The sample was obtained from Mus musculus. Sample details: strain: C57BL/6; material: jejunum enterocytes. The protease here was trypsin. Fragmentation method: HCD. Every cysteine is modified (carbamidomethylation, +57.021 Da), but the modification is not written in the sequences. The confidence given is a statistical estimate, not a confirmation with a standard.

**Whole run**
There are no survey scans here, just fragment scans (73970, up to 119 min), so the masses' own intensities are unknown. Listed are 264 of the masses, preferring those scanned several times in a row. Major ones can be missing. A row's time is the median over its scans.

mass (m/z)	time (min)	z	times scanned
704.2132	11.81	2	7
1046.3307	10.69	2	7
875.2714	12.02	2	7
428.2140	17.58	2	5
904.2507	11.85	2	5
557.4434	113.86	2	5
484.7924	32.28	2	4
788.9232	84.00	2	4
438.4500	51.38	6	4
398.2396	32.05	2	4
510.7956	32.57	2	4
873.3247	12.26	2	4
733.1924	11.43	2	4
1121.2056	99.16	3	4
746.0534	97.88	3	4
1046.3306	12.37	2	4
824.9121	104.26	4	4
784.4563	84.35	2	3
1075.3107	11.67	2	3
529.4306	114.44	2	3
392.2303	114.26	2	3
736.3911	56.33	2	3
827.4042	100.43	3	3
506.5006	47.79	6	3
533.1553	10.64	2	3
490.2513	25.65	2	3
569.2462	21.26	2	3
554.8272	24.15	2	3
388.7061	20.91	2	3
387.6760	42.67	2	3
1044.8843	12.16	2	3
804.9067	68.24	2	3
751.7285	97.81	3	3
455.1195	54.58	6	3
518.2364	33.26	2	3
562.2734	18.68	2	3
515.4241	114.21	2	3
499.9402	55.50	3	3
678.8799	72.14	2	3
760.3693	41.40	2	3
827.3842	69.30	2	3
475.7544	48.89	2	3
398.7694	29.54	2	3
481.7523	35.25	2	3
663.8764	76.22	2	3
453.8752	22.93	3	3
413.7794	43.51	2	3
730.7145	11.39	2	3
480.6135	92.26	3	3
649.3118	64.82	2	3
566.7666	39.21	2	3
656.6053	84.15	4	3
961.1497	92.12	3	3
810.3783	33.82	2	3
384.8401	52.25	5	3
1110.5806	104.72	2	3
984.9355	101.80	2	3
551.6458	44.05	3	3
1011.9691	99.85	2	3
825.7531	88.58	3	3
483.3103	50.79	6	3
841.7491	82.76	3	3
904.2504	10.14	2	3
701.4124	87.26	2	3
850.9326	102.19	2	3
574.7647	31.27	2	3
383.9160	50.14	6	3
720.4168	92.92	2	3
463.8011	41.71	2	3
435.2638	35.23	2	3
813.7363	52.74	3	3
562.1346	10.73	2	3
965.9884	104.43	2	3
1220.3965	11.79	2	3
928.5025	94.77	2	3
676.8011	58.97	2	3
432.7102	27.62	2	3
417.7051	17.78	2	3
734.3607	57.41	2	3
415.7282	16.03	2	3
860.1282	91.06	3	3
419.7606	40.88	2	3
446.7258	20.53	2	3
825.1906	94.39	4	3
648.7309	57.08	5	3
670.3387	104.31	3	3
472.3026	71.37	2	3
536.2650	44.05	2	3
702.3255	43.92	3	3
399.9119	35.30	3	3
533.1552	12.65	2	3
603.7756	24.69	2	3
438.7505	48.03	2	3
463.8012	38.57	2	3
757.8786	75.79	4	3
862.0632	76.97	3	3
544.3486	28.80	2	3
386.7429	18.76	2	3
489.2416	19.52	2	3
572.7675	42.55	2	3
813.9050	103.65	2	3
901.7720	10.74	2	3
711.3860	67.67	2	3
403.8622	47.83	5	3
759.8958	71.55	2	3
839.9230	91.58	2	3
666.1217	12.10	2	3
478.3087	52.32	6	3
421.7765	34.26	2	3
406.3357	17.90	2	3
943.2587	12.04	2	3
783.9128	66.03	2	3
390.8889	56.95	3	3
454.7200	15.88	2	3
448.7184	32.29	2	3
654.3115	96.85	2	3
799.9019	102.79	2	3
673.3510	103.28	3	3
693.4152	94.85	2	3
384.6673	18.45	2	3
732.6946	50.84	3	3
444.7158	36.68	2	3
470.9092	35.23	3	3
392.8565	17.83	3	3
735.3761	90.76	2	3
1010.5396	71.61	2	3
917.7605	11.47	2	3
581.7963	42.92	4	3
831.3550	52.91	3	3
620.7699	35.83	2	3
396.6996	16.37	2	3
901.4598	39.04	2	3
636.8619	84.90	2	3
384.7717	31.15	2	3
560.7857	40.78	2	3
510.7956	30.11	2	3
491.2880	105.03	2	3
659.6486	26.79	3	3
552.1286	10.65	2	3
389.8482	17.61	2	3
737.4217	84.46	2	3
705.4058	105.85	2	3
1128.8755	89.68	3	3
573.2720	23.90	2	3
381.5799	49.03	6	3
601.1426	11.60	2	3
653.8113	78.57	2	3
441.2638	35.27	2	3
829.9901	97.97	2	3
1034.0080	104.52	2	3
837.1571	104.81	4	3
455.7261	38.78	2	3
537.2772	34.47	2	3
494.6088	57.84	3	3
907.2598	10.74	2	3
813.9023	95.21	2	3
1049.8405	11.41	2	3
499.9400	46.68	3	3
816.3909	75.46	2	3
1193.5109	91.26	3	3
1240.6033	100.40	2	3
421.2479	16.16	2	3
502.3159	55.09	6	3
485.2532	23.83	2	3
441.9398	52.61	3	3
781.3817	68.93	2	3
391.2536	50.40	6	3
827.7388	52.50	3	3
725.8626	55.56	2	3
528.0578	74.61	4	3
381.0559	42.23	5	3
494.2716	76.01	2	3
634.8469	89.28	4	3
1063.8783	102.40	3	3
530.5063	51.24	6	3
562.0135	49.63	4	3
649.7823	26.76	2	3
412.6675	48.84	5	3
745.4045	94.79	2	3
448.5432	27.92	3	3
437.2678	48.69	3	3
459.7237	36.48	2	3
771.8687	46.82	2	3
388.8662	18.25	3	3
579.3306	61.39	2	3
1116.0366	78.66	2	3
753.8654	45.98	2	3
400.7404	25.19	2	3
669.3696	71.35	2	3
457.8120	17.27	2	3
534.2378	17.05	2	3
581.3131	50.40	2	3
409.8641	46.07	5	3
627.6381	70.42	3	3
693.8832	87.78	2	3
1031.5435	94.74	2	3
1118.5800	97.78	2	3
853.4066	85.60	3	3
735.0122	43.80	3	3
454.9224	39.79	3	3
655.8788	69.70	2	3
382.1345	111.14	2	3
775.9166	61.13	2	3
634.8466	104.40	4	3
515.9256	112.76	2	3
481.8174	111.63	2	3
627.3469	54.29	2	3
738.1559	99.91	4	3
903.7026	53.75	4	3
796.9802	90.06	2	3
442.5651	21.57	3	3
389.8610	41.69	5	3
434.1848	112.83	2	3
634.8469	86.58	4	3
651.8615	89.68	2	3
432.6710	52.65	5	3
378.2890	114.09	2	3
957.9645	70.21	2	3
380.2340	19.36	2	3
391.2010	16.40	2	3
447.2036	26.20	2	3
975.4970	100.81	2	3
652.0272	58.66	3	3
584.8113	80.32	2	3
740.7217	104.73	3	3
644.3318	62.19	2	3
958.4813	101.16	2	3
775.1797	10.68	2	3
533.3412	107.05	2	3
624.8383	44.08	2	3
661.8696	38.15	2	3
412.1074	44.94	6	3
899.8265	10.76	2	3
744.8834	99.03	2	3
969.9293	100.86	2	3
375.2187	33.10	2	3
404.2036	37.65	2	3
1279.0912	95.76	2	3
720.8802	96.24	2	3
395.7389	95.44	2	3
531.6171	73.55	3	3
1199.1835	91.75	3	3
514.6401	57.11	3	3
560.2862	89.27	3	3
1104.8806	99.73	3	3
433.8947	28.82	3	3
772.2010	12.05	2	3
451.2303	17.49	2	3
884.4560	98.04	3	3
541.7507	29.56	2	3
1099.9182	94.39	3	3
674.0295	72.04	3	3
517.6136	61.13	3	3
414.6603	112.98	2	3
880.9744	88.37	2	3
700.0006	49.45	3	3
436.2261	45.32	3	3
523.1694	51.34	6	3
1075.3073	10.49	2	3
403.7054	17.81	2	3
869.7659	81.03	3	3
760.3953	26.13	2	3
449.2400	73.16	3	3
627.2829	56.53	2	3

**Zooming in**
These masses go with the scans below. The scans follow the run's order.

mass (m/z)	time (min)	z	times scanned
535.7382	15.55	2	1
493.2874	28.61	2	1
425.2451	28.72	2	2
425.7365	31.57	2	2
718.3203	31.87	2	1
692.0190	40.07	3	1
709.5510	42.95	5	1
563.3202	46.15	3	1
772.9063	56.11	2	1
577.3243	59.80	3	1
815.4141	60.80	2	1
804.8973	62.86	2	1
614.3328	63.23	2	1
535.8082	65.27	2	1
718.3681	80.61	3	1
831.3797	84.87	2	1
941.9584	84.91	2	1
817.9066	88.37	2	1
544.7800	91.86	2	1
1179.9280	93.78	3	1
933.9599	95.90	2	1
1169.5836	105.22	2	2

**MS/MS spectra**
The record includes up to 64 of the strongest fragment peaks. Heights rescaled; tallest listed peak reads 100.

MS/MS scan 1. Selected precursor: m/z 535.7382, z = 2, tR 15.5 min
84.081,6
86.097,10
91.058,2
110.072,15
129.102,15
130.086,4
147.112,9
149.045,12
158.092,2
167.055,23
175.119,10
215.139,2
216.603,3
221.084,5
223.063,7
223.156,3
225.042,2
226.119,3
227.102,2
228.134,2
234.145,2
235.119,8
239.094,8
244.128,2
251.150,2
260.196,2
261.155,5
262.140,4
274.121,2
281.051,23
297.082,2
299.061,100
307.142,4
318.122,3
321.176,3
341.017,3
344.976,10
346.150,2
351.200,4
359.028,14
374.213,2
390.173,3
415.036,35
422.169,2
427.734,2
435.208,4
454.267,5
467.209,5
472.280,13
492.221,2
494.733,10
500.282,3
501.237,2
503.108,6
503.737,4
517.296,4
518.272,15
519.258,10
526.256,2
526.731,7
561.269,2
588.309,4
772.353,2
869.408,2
Annotation:
mz,ion
175.119,y1 +R
374.213,y3 +QA
467.209,y8^2
235.119,b2 +HP
158.092,y1-NH3
772.353,y7-CH4SO
869.408,y8-CH4SO
435.208,y8-CH4SO^2
346.150,b3-H2O
503.737,precursor-CH4SO^2
526.731,precursor-H2O^2
110.072,Imm-H
Best match: HPEM[Oxidation]ADQAR (strong)

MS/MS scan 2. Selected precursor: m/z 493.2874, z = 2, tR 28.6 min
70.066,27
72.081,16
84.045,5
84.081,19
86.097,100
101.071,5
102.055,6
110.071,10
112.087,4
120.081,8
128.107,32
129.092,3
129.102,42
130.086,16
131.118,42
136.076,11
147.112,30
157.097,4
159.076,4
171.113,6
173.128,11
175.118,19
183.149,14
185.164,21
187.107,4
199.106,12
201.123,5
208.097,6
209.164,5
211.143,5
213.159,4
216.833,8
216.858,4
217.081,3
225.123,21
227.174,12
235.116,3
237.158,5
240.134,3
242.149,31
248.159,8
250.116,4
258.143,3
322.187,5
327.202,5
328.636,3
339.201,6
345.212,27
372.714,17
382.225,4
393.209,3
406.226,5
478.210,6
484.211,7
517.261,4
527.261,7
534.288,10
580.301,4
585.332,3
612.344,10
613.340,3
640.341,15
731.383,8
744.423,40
Annotation:
mz,ion
147.112,y1 +K
406.226,y4 +TSA
534.288,y5 +Q
744.423,y7 +PI
372.714,y7^2
242.149,b2 +LQ
339.201,b3 +P
129.102,y1-H2O
130.086,y1-NH3
201.123,y2-NH3
517.261,y5-NH3
225.123,b2-NH3
70.066,Imm-P
84.045,Imm-Q-NH3
84.081,Imm-K-NH3
86.097,Imm-L/I
101.071,Imm-Q
Best match: LQPIQTSAK (very strong)

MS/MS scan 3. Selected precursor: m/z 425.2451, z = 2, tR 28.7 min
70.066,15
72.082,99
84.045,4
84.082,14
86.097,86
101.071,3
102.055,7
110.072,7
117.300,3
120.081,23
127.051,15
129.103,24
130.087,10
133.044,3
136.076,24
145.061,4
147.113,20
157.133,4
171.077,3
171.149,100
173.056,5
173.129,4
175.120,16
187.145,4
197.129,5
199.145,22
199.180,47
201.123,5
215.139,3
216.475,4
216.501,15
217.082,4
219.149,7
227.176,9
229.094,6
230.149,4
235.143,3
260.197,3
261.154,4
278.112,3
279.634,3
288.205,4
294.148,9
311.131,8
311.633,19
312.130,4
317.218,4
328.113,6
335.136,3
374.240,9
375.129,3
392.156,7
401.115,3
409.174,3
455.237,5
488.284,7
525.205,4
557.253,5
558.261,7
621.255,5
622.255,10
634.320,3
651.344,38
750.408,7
Annotation:
mz,ion
147.113,y1 +K
260.197,y2 +I
317.218,y3 +G
374.240,y4 +G
488.284,y5 +N
651.344,y6 +Y
750.408,y7 +V
199.145,b2 +VV
129.103,y1-H2O
130.087,y1-NH3
634.320,y6-NH3
171.149,a2
229.094,internal NGG
278.112,internal YN
335.136,internal YNG
392.156,internal YNGG
72.082,Imm-V
84.082,Imm-K-NH3
86.097,Imm-L/I
136.076,Imm-Y
Best match: VVYNGGIK (very strong)

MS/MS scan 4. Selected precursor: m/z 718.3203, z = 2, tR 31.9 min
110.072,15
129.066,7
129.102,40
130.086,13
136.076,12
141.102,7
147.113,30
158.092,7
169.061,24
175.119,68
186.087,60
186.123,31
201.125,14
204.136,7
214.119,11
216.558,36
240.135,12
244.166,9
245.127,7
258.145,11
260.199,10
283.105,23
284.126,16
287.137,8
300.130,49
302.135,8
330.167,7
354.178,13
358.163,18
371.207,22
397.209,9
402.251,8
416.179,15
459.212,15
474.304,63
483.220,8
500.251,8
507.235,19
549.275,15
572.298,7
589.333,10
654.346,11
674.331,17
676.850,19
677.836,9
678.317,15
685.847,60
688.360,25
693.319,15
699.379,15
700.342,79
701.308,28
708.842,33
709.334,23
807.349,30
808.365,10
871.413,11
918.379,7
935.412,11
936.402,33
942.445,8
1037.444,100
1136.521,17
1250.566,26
Annotation:
mz,ion
147.113,y1 +K
549.275,y4 +CLE
678.317,y5 +E
807.349,y6 +E
936.402,y7 +E
1037.444,y8 +T
1136.521,y9 +V
1250.566,y10 +N
186.087,b2 +GQ
300.130,b3 +N
500.251,b5 +VT
129.102,y1-H2O
130.086,y1-NH3
258.145,y2-H2O
918.379,y7-H2O
169.061,b2-NH3
283.105,b3-NH3
483.220,b5-NH3
158.092,a2
330.167,internal VTE
459.212,internal VTEE
Best match: GQNVTEEECLEK (very strong)

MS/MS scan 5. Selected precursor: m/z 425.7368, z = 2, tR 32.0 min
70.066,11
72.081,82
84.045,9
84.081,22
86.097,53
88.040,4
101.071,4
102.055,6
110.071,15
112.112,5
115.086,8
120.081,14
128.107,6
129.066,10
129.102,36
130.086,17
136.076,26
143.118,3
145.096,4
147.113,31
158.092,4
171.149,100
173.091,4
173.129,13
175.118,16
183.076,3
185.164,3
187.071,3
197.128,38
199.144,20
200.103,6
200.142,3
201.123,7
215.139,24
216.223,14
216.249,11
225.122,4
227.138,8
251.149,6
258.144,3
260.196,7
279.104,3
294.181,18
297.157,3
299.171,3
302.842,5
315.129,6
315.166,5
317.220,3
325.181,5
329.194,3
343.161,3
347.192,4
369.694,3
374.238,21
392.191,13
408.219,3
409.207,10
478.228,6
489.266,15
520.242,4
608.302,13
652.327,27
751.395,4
Relative to scan 3, the neutral mass is about 0.98 Da heavier. Recurring here: scan 3's b2, y1, y2, y3 and y4. Moved by the same mass: scan 3's y5 to 489.266, y6 to 652.327, y7 to 751.395.
Annotation:
mz,ion
147.113,y1 +K
260.196,y2 +I
317.220,y3 +G
374.238,y4 +G
489.266,y5 +N[Deamidated]
652.327,y6 +Y
751.395,y7 +V
199.144,b2 +VV
129.102,y1-H2O
130.086,y1-NH3
171.149,a2
343.161,internal N[Deamidated]GGI
72.081,Imm-V
84.081,Imm-K-NH3
86.097,Imm-L/I
136.076,Imm-Y
Best match: VVYN[Deamidated]GGIK (very strong)

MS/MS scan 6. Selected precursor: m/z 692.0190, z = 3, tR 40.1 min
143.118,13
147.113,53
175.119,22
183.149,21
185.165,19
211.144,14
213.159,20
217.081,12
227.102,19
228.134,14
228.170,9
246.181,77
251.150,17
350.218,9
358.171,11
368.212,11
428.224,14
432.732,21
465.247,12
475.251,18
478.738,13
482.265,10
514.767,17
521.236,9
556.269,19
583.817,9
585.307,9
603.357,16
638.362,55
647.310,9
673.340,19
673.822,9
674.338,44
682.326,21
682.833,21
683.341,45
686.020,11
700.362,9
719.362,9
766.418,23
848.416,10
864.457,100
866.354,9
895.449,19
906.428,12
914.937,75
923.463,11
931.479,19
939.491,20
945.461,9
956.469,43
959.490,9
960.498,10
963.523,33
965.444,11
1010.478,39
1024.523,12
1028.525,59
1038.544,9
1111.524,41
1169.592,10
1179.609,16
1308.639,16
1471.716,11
Annotation:
mz,ion
147.113,y1 +K
246.181,y2 +V
475.251,y4 +ND
895.449,y7 +EYK
1010.478,y8 +D
1111.524,y9 +T
556.269,y9^2
428.224,b4
638.362,b6 +PL
368.212,b7^2 +P
864.457,b8 +E
432.732,b8^2
963.523,b9 +V
482.265,b9^2
1179.609,b11 +TD
1308.639,b12 +E
1471.716,b13 +Y
914.937,b16^2 +KND
228.170,y2-H2O
848.416,b15-H2O^2
906.428,b16-NH3^2
686.020,precursor-H2O^3
183.149,internal PL-CO
211.144,internal PL
217.081,internal TD
227.102,internal PE
358.171,internal KND
521.236,internal YKND
Best match: SPSRPLPEVTDEYKNDVK (very strong)

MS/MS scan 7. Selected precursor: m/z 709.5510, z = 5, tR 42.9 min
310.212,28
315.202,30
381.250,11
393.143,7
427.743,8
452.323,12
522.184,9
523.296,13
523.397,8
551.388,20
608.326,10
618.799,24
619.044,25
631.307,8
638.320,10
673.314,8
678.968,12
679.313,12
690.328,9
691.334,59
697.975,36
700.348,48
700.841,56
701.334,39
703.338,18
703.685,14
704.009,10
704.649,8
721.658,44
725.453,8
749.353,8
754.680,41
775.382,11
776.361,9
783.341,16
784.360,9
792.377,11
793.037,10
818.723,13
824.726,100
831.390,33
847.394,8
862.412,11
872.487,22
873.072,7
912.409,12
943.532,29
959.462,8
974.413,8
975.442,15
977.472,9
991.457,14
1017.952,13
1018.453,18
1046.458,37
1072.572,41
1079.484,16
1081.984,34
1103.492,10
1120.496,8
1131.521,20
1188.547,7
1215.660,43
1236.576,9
Annotation:
mz,ion
315.202,y3 +PAK
523.296,y5 +AH
638.320,y6 +D
775.382,y7 +H
991.457,y9 +SE
1120.496,y10 +E
783.341,y15^2
847.394,y16^2 +K
1017.952,y19^2 +PDE
678.968,y19^3
1046.458,y20^2 +G
697.975,y20^3
1081.984,y21^2 +A
721.658,y21^3
1131.521,y22^2 +V
754.680,y22^3
792.377,y23^3 +L
1236.576,y24^2 +P
824.726,y24^3
452.323,b4
551.388,b5 +V
725.453,b7 +SS
872.487,b8 +M[Oxidation]
943.532,b9 +A
1072.572,b10 +E
427.743,b8-H2O^2
523.397,a5
310.212,internal PIV
381.250,internal PLVA
393.143,internal SSM[Oxidation]A
631.307,internal PIVSSM[Oxidation]
1018.453,y19^2+i
Best match: KIPIVSSM[Oxidation]AEPLVAGPDEKGETSAESEHDAHPAK (very strong)

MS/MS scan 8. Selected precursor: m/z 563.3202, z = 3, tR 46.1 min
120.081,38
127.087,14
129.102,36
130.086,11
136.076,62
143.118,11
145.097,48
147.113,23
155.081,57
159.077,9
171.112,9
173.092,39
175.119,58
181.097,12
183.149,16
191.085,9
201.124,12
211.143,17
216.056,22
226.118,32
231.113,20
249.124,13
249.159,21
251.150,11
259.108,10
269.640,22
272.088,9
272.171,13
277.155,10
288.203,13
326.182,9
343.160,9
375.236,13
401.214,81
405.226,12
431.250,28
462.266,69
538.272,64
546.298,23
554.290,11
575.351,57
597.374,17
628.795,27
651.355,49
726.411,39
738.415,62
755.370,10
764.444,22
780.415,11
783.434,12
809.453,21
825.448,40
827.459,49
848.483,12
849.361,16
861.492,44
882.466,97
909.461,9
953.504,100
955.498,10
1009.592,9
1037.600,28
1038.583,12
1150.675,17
Annotation:
mz,ion
175.119,y1 +R
401.214,y3 +PE
538.272,y4 +H
269.640,y4^2
651.355,y5 +L
326.182,y5^2
764.444,y6 +L
861.492,y7 +P
431.250,y7^2
546.298,y9^2 +ET
597.374,b5
726.411,b6 +E
827.459,b7 +T
1037.600,b9 +PL
1150.675,b10 +L
127.087,b2-NH3^2
809.453,b7-H2O
405.226,b7-H2O^2
Best match: LREVVETPLLHPER (very strong)

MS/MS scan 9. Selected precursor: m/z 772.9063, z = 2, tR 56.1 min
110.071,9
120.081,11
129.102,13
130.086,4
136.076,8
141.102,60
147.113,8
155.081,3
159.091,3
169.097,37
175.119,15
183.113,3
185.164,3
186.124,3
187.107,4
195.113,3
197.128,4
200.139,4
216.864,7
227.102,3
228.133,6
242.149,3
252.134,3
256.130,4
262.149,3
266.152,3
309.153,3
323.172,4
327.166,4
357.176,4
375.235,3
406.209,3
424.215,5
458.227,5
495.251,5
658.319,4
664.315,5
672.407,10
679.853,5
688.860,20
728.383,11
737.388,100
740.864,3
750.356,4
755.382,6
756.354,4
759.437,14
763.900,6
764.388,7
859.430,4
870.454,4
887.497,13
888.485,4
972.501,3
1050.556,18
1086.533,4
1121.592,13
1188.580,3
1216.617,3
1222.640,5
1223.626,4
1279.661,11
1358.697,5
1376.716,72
Annotation:
mz,ion
175.119,y1 +R
262.149,y2 +S
375.235,y3 +L
672.407,y6 +PLS
759.437,y7 +S
887.497,y8 +Q
1050.556,y9 +Y
1121.592,y10 +A
1222.640,y11 +T
1279.661,y12 +G
1376.716,y13 +P
688.860,y13^2
737.388,y14^2 +P
169.097,b2 +AP
266.152,b3 +P
323.172,b4 +G
424.215,b5 +T
495.251,b6 +A
658.319,b7 +Y
1358.697,y13-H2O
679.853,y13-H2O^2
728.383,y14-H2O^2
406.209,b5-H2O
141.102,a2
763.900,precursor-H2O^2
764.388,precursor-NH3^2
155.081,internal PG
195.113,internal PP
252.134,internal PPG
256.130,internal PGT
327.166,internal PGTA
136.076,Imm-Y
Best match: APPGTAYQSPLSLSR (very strong)

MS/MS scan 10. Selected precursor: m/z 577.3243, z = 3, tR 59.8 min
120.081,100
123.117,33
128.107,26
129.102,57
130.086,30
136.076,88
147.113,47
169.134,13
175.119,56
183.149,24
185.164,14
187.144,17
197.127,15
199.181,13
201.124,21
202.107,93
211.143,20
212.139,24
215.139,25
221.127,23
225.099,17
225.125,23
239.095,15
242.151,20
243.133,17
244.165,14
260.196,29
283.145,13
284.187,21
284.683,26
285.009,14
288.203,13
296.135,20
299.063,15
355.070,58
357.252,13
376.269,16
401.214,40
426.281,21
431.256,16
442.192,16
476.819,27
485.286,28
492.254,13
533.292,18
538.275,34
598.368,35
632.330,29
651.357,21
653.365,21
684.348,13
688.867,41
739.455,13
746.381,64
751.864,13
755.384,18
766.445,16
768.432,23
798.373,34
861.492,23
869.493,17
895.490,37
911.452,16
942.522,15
Annotation: nothing assigned
Best match: no reliable match

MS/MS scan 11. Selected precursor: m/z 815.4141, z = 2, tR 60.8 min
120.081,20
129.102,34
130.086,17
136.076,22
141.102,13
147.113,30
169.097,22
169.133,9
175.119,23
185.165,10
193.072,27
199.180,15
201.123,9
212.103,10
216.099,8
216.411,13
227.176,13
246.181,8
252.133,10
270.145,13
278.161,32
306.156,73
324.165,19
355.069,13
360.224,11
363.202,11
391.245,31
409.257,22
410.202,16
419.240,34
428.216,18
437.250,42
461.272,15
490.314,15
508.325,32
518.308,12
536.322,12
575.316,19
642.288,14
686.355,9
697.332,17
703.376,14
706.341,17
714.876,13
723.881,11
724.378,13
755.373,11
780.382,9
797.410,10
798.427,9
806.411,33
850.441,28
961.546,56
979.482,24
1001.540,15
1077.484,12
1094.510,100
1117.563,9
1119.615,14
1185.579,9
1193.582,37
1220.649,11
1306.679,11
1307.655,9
Annotation:
mz,ion
147.113,y1 +K
246.181,y2 +V
360.224,y3 +N
461.272,y4 +T
575.316,y5 +N
703.376,y6 +Q
850.441,y7 +F
979.482,y8 +E
1094.510,y9 +D
1193.582,y10 +V
1306.679,y11 +L
324.165,b3 +GH[Oxidation]I
437.250,b4 +L
536.322,b5 +V
780.382,b7 +DE
129.102,y1-H2O
130.086,y1-NH3
686.355,y6-NH3
1077.484,y9-NH3
193.072,b2-H2O
306.156,b3-H2O
419.240,b4-H2O
518.308,b5-H2O
409.257,a4
508.325,a5
806.411,precursor-H2O^2
199.180,internal IL-CO
216.099,internal NT
227.176,internal IL
120.081,Imm-F
Best match: GH[Oxidation]ILVDEFQNTNVK (moderate)

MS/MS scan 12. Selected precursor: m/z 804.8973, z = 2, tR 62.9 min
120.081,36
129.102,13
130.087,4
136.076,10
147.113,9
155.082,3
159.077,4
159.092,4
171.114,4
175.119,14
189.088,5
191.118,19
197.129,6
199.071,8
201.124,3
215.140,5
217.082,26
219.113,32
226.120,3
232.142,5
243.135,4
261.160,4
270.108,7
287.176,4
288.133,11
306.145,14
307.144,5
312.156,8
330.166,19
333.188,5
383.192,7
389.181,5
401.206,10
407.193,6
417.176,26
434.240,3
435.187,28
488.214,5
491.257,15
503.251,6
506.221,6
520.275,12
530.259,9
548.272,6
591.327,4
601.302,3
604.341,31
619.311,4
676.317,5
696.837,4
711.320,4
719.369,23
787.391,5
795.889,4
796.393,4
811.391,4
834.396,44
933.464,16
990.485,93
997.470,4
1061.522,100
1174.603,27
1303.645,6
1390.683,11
Annotation:
mz,ion
175.119,y1 +R
232.142,y2 +G
333.188,y3 +T
434.240,y4 +T
491.257,y5 +G
604.341,y6 +L
719.369,y7 +D
834.396,y8 +D
933.464,y9 +V
990.485,y10 +G
1061.522,y11 +A
1174.603,y12 +I
1303.645,y13 +E
1390.683,y14 +S
219.113,b2 +FA
306.145,b3 +S
435.187,b4 +E
548.272,b5 +I
619.311,b6 +A
288.133,b3-H2O
417.176,b4-H2O
530.259,b5-H2O
601.302,b6-H2O
191.118,a2
407.193,a4
520.275,a5
795.889,precursor-H2O^2
159.077,internal AS
171.114,internal LG
189.088,internal SE-CO
199.071,internal SE-H2O
215.140,internal EI-CO
217.082,internal SE
243.135,internal EI
312.156,internal SEI-H2O
330.166,internal SEI
401.206,internal ASEI
120.081,Imm-F
796.393,precursor-H2O^2+i
Best match: FASEIAGVDDLGTTGR (very strong)

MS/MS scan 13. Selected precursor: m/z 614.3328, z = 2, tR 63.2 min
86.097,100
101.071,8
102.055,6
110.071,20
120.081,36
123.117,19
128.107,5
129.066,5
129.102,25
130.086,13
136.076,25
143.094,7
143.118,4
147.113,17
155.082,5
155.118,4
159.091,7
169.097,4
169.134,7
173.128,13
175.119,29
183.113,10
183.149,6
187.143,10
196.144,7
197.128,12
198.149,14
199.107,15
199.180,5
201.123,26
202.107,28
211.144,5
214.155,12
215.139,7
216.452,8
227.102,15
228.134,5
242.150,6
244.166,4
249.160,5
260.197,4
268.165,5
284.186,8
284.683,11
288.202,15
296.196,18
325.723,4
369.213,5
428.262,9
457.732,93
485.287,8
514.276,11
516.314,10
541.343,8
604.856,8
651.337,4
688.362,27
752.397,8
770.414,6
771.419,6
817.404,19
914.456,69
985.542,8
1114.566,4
Annotation:
mz,ion
175.119,y1 +R
288.202,y2 +L
516.314,y4 +VE
688.362,y6 +GD
817.404,y7 +E
914.456,y8 +P
457.732,y8^2
514.276,y9^2 +L
1114.566,y10 +S
201.123,b2 +LS
183.113,b2-H2O
296.196,b3-H2O
173.128,a2
183.149,internal LP-CO
199.107,internal PE-CO
211.144,internal LP
227.102,internal PE
86.097,Imm-L/I
102.055,Imm-E
Best match: LSLPEGDVELR (very strong)

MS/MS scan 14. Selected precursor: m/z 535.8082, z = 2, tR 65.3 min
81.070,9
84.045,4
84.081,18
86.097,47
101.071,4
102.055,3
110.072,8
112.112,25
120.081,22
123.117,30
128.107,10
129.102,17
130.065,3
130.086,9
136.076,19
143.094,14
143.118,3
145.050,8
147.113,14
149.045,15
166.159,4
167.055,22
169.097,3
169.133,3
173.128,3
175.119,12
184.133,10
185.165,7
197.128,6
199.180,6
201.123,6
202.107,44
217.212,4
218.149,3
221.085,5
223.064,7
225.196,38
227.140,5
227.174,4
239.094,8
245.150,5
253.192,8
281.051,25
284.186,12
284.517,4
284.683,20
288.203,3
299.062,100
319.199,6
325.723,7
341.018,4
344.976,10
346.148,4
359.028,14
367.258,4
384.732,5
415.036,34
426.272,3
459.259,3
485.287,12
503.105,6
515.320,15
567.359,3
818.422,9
Annotation:
mz,ion
147.113,y1 +K
218.149,y2 +A
319.199,y3 +T
515.320,y5 +PV
818.422,y8 +STD
253.192,b2 +[Delta:H(2)C(2)]-LL
129.102,y1-H2O
130.086,y1-NH3
201.123,y2-NH3
112.112,a1
225.196,a2
84.081,Imm-K-NH3
86.097,Imm-L/I
Best match: [Delta:H(2)C(2)]-LLSTDPVTAK (moderate)

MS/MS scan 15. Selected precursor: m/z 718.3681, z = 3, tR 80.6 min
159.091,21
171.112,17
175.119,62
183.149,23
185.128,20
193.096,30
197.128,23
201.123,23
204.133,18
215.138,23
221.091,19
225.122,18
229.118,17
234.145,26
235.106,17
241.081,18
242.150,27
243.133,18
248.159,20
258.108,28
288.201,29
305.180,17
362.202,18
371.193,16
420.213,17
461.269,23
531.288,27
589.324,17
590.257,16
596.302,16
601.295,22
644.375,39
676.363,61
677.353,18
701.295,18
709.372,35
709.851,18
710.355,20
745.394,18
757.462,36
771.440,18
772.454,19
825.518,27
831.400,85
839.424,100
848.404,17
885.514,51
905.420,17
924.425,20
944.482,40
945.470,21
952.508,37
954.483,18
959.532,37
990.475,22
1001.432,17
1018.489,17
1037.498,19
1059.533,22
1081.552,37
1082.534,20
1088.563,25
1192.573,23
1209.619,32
Annotation:
mz,ion
234.145,y2 +SK
362.202,y3 +Q
461.269,y4 +V
589.324,y5 +Q
676.363,y6 +S
839.424,y7 +Y
420.213,y7^2
952.508,y8 +I
1081.552,y9 +E
1209.619,y10 +Q
590.257,b5
831.400,b7 +QI
944.482,b8 +I
601.295,b10^2 +QE
1192.573,y10-NH3
596.302,y10-H2O^2
701.295,b6-NH3
371.193,internal EQI
Best match: KNM[Oxidation]AEQIIQEIYSQVQSK (very strong)

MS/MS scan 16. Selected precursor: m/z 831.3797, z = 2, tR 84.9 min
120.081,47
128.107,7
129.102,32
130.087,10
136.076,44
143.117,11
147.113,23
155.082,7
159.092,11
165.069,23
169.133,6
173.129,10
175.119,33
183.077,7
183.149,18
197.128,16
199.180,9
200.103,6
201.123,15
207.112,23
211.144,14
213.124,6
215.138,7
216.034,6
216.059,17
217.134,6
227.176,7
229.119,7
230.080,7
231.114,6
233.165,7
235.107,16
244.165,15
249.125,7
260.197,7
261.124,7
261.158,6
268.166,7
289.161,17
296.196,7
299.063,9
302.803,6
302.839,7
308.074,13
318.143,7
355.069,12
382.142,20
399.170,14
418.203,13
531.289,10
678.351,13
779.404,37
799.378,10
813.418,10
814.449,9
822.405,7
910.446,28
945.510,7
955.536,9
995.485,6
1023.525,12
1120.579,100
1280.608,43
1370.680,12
Annotation:
mz,ion
175.119,y1 +R
289.161,y3 +GG
418.203,y4 +E
531.289,y5 +I
678.351,y6 +F
779.404,y7 +T
910.446,y8 +M
1023.525,y9 +L
1120.579,y10 +P
1280.608,y11 +C
235.107,b2 +AY
382.142,b3 +M[Oxidation]
318.143,b3-CH4SO
207.112,a2
799.378,precursor-CH4SO^2
183.149,internal PL-CO
211.144,internal PL
231.114,internal TF-H2O
233.165,internal FI-CO
249.125,internal TF
261.158,internal FI
308.074,internal M[Oxidation]C
120.081,Imm-F
136.076,Imm-Y
Best match: AYM[Oxidation]CPLMTFIEGGR (very strong)

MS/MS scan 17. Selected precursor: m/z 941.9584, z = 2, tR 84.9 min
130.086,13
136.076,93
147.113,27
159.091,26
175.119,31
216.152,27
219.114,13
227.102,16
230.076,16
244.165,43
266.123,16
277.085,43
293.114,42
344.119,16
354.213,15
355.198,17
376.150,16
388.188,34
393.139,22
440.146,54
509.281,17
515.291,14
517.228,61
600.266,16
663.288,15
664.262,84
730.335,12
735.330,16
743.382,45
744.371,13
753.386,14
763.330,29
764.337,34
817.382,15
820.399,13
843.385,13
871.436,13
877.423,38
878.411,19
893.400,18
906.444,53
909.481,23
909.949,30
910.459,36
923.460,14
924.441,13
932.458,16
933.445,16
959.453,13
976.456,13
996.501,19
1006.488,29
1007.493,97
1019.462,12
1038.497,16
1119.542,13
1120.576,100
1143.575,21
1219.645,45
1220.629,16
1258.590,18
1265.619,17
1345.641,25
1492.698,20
Annotation:
mz,ion
147.113,y1 +K
244.165,y2 +P
509.281,y4 +HQ
743.382,y6 +SF
906.444,y7 +Y
1007.493,y8 +T
1120.576,y9 +L
1219.645,y10 +V
388.188,b3 +[Gln->pyro-Glu]-QLY
517.228,b4 +E
664.262,b5 +M[Oxidation]
763.330,b6 +V
130.086,y1-NH3
354.213,y3-H2O
355.198,y3-NH3
600.266,b5-CH4SO
959.453,b8-H2O
909.949,precursor-CH4SO^2
933.445,precursor-NH3^2
266.123,internal HQ
277.085,internal EM[Oxidation]
293.114,internal YE
440.146,internal YEM[Oxidation]
136.076,Imm-Y
Best match: [Gln->pyro-Glu]-QLYEM[Oxidation]VLTYSFHQPK (very strong)

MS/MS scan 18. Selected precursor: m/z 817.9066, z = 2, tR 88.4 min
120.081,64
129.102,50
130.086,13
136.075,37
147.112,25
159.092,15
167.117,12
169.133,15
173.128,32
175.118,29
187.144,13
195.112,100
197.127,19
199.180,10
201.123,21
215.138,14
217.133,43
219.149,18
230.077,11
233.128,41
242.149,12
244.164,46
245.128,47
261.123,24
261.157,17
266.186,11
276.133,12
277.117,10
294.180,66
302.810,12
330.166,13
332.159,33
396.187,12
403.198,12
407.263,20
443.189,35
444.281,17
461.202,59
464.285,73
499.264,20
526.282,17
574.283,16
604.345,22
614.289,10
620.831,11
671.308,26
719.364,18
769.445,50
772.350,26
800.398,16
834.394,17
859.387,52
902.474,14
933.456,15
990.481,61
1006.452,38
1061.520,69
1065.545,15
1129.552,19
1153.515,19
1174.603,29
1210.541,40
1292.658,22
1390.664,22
Against scan 12, this peptide measures about 26.02 Da heavier. Shared peaks include that scan's y6, y7, y8, y9, y10, y11, y12 and y14. Shifted by that mass: scan 12's b2 to 245.128, b3 to 332.159, b4 to 461.202, b5 to 574.283.
Annotation:
mz,ion
175.118,y1 +R
604.345,y6
719.364,y7 +D
834.394,y8 +D
933.456,y9 +V
990.481,y10 +G
1061.520,y11 +A
1174.603,y12 +I
1390.664,y14 +SE
245.128,b2 +[Delta:H(2)C(2)]-FA
332.159,b3 +S
461.202,b4 +E
574.283,b5 +I
443.189,b4-H2O
217.133,a2
242.149,internal IAG
330.166,internal SEI
120.081,Imm-F
Best match: [Delta:H(2)C(2)]-FASEIAGVDDLGTTGR (strong)

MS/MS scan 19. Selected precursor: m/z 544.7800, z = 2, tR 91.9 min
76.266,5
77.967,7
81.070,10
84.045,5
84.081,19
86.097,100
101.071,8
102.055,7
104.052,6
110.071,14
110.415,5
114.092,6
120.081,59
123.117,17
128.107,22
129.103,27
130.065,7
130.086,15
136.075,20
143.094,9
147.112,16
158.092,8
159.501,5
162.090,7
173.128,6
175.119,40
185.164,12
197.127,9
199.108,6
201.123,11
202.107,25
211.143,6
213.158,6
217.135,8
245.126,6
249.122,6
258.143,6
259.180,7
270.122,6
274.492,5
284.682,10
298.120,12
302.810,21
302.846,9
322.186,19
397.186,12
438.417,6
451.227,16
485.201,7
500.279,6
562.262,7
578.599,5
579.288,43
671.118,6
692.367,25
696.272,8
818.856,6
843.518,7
Annotation:
mz,ion
175.119,y1 +R
322.186,y2 +F
451.227,y3 +E
579.288,y4 +Q
692.367,y5 +I
298.120,b2 +[Gln->pyro-Glu]-QW
397.186,b3 +V
158.092,y1-NH3
562.262,y4-NH3
84.045,a1
270.122,a2
185.164,internal VI-CO
213.158,internal VI
86.097,Imm-L/I
101.071,Imm-Q
102.055,Imm-E
120.081,Imm-F
Best match: [Gln->pyro-Glu]-QWVIQEFR (very strong)

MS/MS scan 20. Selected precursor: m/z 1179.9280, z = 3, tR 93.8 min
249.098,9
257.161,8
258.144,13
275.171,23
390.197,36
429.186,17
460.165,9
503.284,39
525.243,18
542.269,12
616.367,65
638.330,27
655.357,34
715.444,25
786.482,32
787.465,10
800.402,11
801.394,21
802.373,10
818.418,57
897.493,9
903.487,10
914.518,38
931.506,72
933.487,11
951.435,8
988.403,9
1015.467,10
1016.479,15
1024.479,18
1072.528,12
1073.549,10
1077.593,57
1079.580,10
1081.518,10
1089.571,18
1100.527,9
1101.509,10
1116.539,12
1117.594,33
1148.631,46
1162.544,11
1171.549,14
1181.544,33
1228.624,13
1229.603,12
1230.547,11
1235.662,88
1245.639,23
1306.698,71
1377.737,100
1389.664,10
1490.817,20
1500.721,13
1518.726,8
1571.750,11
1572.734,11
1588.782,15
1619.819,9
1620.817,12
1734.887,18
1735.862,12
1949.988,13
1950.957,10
Annotation:
mz,ion
275.171,y2 +QK
390.197,y3 +D
503.284,y4 +L
616.367,y5 +L
715.444,y6 +V
786.482,y7 +A
914.518,y8 +Q
1077.593,y9 +Y
1148.631,y10 +A
1235.662,y11 +S
1306.698,y12 +A
1377.737,y13 +A
1490.817,y14 +I
1734.887,y16 +DE
1949.988,y18 +SQ
429.186,b3 +QHY
542.269,b4 +L
655.357,b5 +L
818.418,b6 +Y
931.506,b7 +I
1117.594,b8 +W
1245.639,b9 +Q
1588.782,b13
1024.479,b17^2
1116.539,b19^2 +IA
257.161,y2-H2O
258.144,y2-NH3
897.493,y8-NH3
249.098,b2-NH3
525.243,b4-NH3
638.330,b5-NH3
800.402,b6-H2O
801.394,b6-NH3
1228.624,b9-NH3
1500.721,b12-NH3
1571.750,b13-NH3
951.435,b16-NH3^2
1015.467,b17-H2O^2
460.165,internal SQDE
Best match: QHYLLYIWQGSQASQDEIAASAYQAVLLDQK (very strong)

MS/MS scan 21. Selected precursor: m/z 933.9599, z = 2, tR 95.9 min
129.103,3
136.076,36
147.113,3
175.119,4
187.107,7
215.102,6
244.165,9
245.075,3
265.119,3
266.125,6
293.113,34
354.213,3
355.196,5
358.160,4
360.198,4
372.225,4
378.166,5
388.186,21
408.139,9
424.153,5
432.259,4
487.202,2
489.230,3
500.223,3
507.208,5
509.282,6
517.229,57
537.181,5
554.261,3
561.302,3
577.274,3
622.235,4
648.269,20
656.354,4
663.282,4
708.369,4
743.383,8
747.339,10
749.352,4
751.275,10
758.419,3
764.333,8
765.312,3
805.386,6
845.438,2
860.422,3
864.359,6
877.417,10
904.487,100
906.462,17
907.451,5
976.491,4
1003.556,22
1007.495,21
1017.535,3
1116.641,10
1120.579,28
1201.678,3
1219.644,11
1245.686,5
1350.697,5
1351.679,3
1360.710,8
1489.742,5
Compared with scan 17, the neutral mass is about 16.00 Da lighter. Shared peaks include that scan's b4, y1, y2, y4, y6, y8, y9 and y10. Shifted by that mass: that scan's b5 to 648.269, b6 to 747.339.
Annotation:
mz,ion
147.113,y1 +K
244.165,y2 +P
372.225,y3 +Q
509.282,y4 +H
656.354,y5 +F
743.383,y6 +S
1007.495,y8 +TY
1120.579,y9 +L
1219.644,y10 +V
1350.697,y11 +M
388.186,b3 +Q[Ammonia-loss]LY
517.229,b4 +E
648.269,b5 +M
747.339,b6 +V
860.422,b7 +L
129.103,y1-H2O
354.213,y3-H2O
355.196,y3-NH3
265.119,internal TY
266.125,internal HQ
293.113,internal YE
424.153,internal YEM
500.223,internal SFHQ
136.076,Imm-Y
Best match: Q[Ammonia-loss]LYEMVLTYSFHQPK (moderate) / LQ[Ammonia-loss]YEMVLTYSFHQPK (very weak)
Two adjacent residues could be the other way round.

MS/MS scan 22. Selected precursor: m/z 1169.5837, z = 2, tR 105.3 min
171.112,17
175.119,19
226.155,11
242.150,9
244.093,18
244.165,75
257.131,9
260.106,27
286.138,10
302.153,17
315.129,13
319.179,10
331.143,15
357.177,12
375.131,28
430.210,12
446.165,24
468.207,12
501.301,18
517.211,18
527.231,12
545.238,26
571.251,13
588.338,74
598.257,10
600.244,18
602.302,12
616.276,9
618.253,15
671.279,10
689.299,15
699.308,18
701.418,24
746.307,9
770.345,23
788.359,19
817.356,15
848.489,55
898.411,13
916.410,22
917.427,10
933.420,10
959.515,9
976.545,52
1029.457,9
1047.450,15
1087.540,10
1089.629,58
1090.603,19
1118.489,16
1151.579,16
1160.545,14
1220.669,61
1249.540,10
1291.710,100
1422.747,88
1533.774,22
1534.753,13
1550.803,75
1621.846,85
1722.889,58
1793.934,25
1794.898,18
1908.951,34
Annotation:
mz,ion
244.165,y2 +PK
501.301,y5 +SGL
588.338,y6 +S
701.418,y7 +I
848.489,y8 +F
976.545,y9 +Q
1089.629,y10 +L
1220.669,y11 +M
1291.710,y12 +A
1422.747,y13 +M
1550.803,y14 +Q
1621.846,y15 +A
1722.889,y16 +T
1793.934,y17 +A
1908.951,y18 +D
171.112,b2 +VA
302.153,b3 +M
430.210,b4 +Q
545.238,b5 +D
616.276,b6 +A
788.359,b8 +TA
916.410,b9 +Q
1047.450,b10 +M
1118.489,b11 +A
1249.540,b12 +M
226.155,y2-H2O
959.515,y9-NH3
1533.774,y14-NH3
527.231,b5-H2O
598.257,b6-H2O
699.308,b7-H2O
770.345,b8-H2O
898.411,b9-H2O
1029.457,b10-H2O
242.150,internal LQ
244.093,internal QD
260.106,internal MQ
315.129,internal QDA
331.143,internal AMQ
375.131,internal MQD
Best match: VAMQDATAQMAMLQFISSGLPK (very strong)

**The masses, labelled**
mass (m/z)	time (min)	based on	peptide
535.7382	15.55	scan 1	HPEM[Oxidation]ADQAR
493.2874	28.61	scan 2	LQPIQTSAK
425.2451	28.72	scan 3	VVYNGGIK
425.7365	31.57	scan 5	VVYN[Deamidated]GGIK
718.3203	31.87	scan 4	GQNVTEEECLEK
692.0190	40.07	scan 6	SPSRPLPEVTDEYKNDVK
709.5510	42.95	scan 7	KIPIVSSM[Oxidation]AEPLVAGPDEKGETSAESEHDAHPAK
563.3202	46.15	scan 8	LREVVETPLLHPER
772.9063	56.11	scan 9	APPGTAYQSPLSLSR
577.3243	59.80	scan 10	unassigned
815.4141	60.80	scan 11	GH[Oxidation]ILVDEFQNTNVK (uncertain)
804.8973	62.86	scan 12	FASEIAGVDDLGTTGR
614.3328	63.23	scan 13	LSLPEGDVELR
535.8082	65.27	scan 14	[Delta:H(2)C(2)]-LLSTDPVTAK (uncertain)
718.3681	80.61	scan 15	KNM[Oxidation]AEQIIQEIYSQVQSK
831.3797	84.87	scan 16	AYM[Oxidation]CPLMTFIEGGR
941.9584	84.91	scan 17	[Gln->pyro-Glu]-QLYEM[Oxidation]VLTYSFHQPK
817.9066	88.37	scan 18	[Delta:H(2)C(2)]-FASEIAGVDDLGTTGR
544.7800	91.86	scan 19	[Gln->pyro-Glu]-QWVIQEFR
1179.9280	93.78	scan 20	QHYLLYIWQGSQASQDEIAASAYQAVLLDQK
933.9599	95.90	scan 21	Q[Ammonia-loss]LYEMVLTYSFHQPK (uncertain)
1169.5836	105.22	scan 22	VAMQDATAQMAMLQFISSGLPK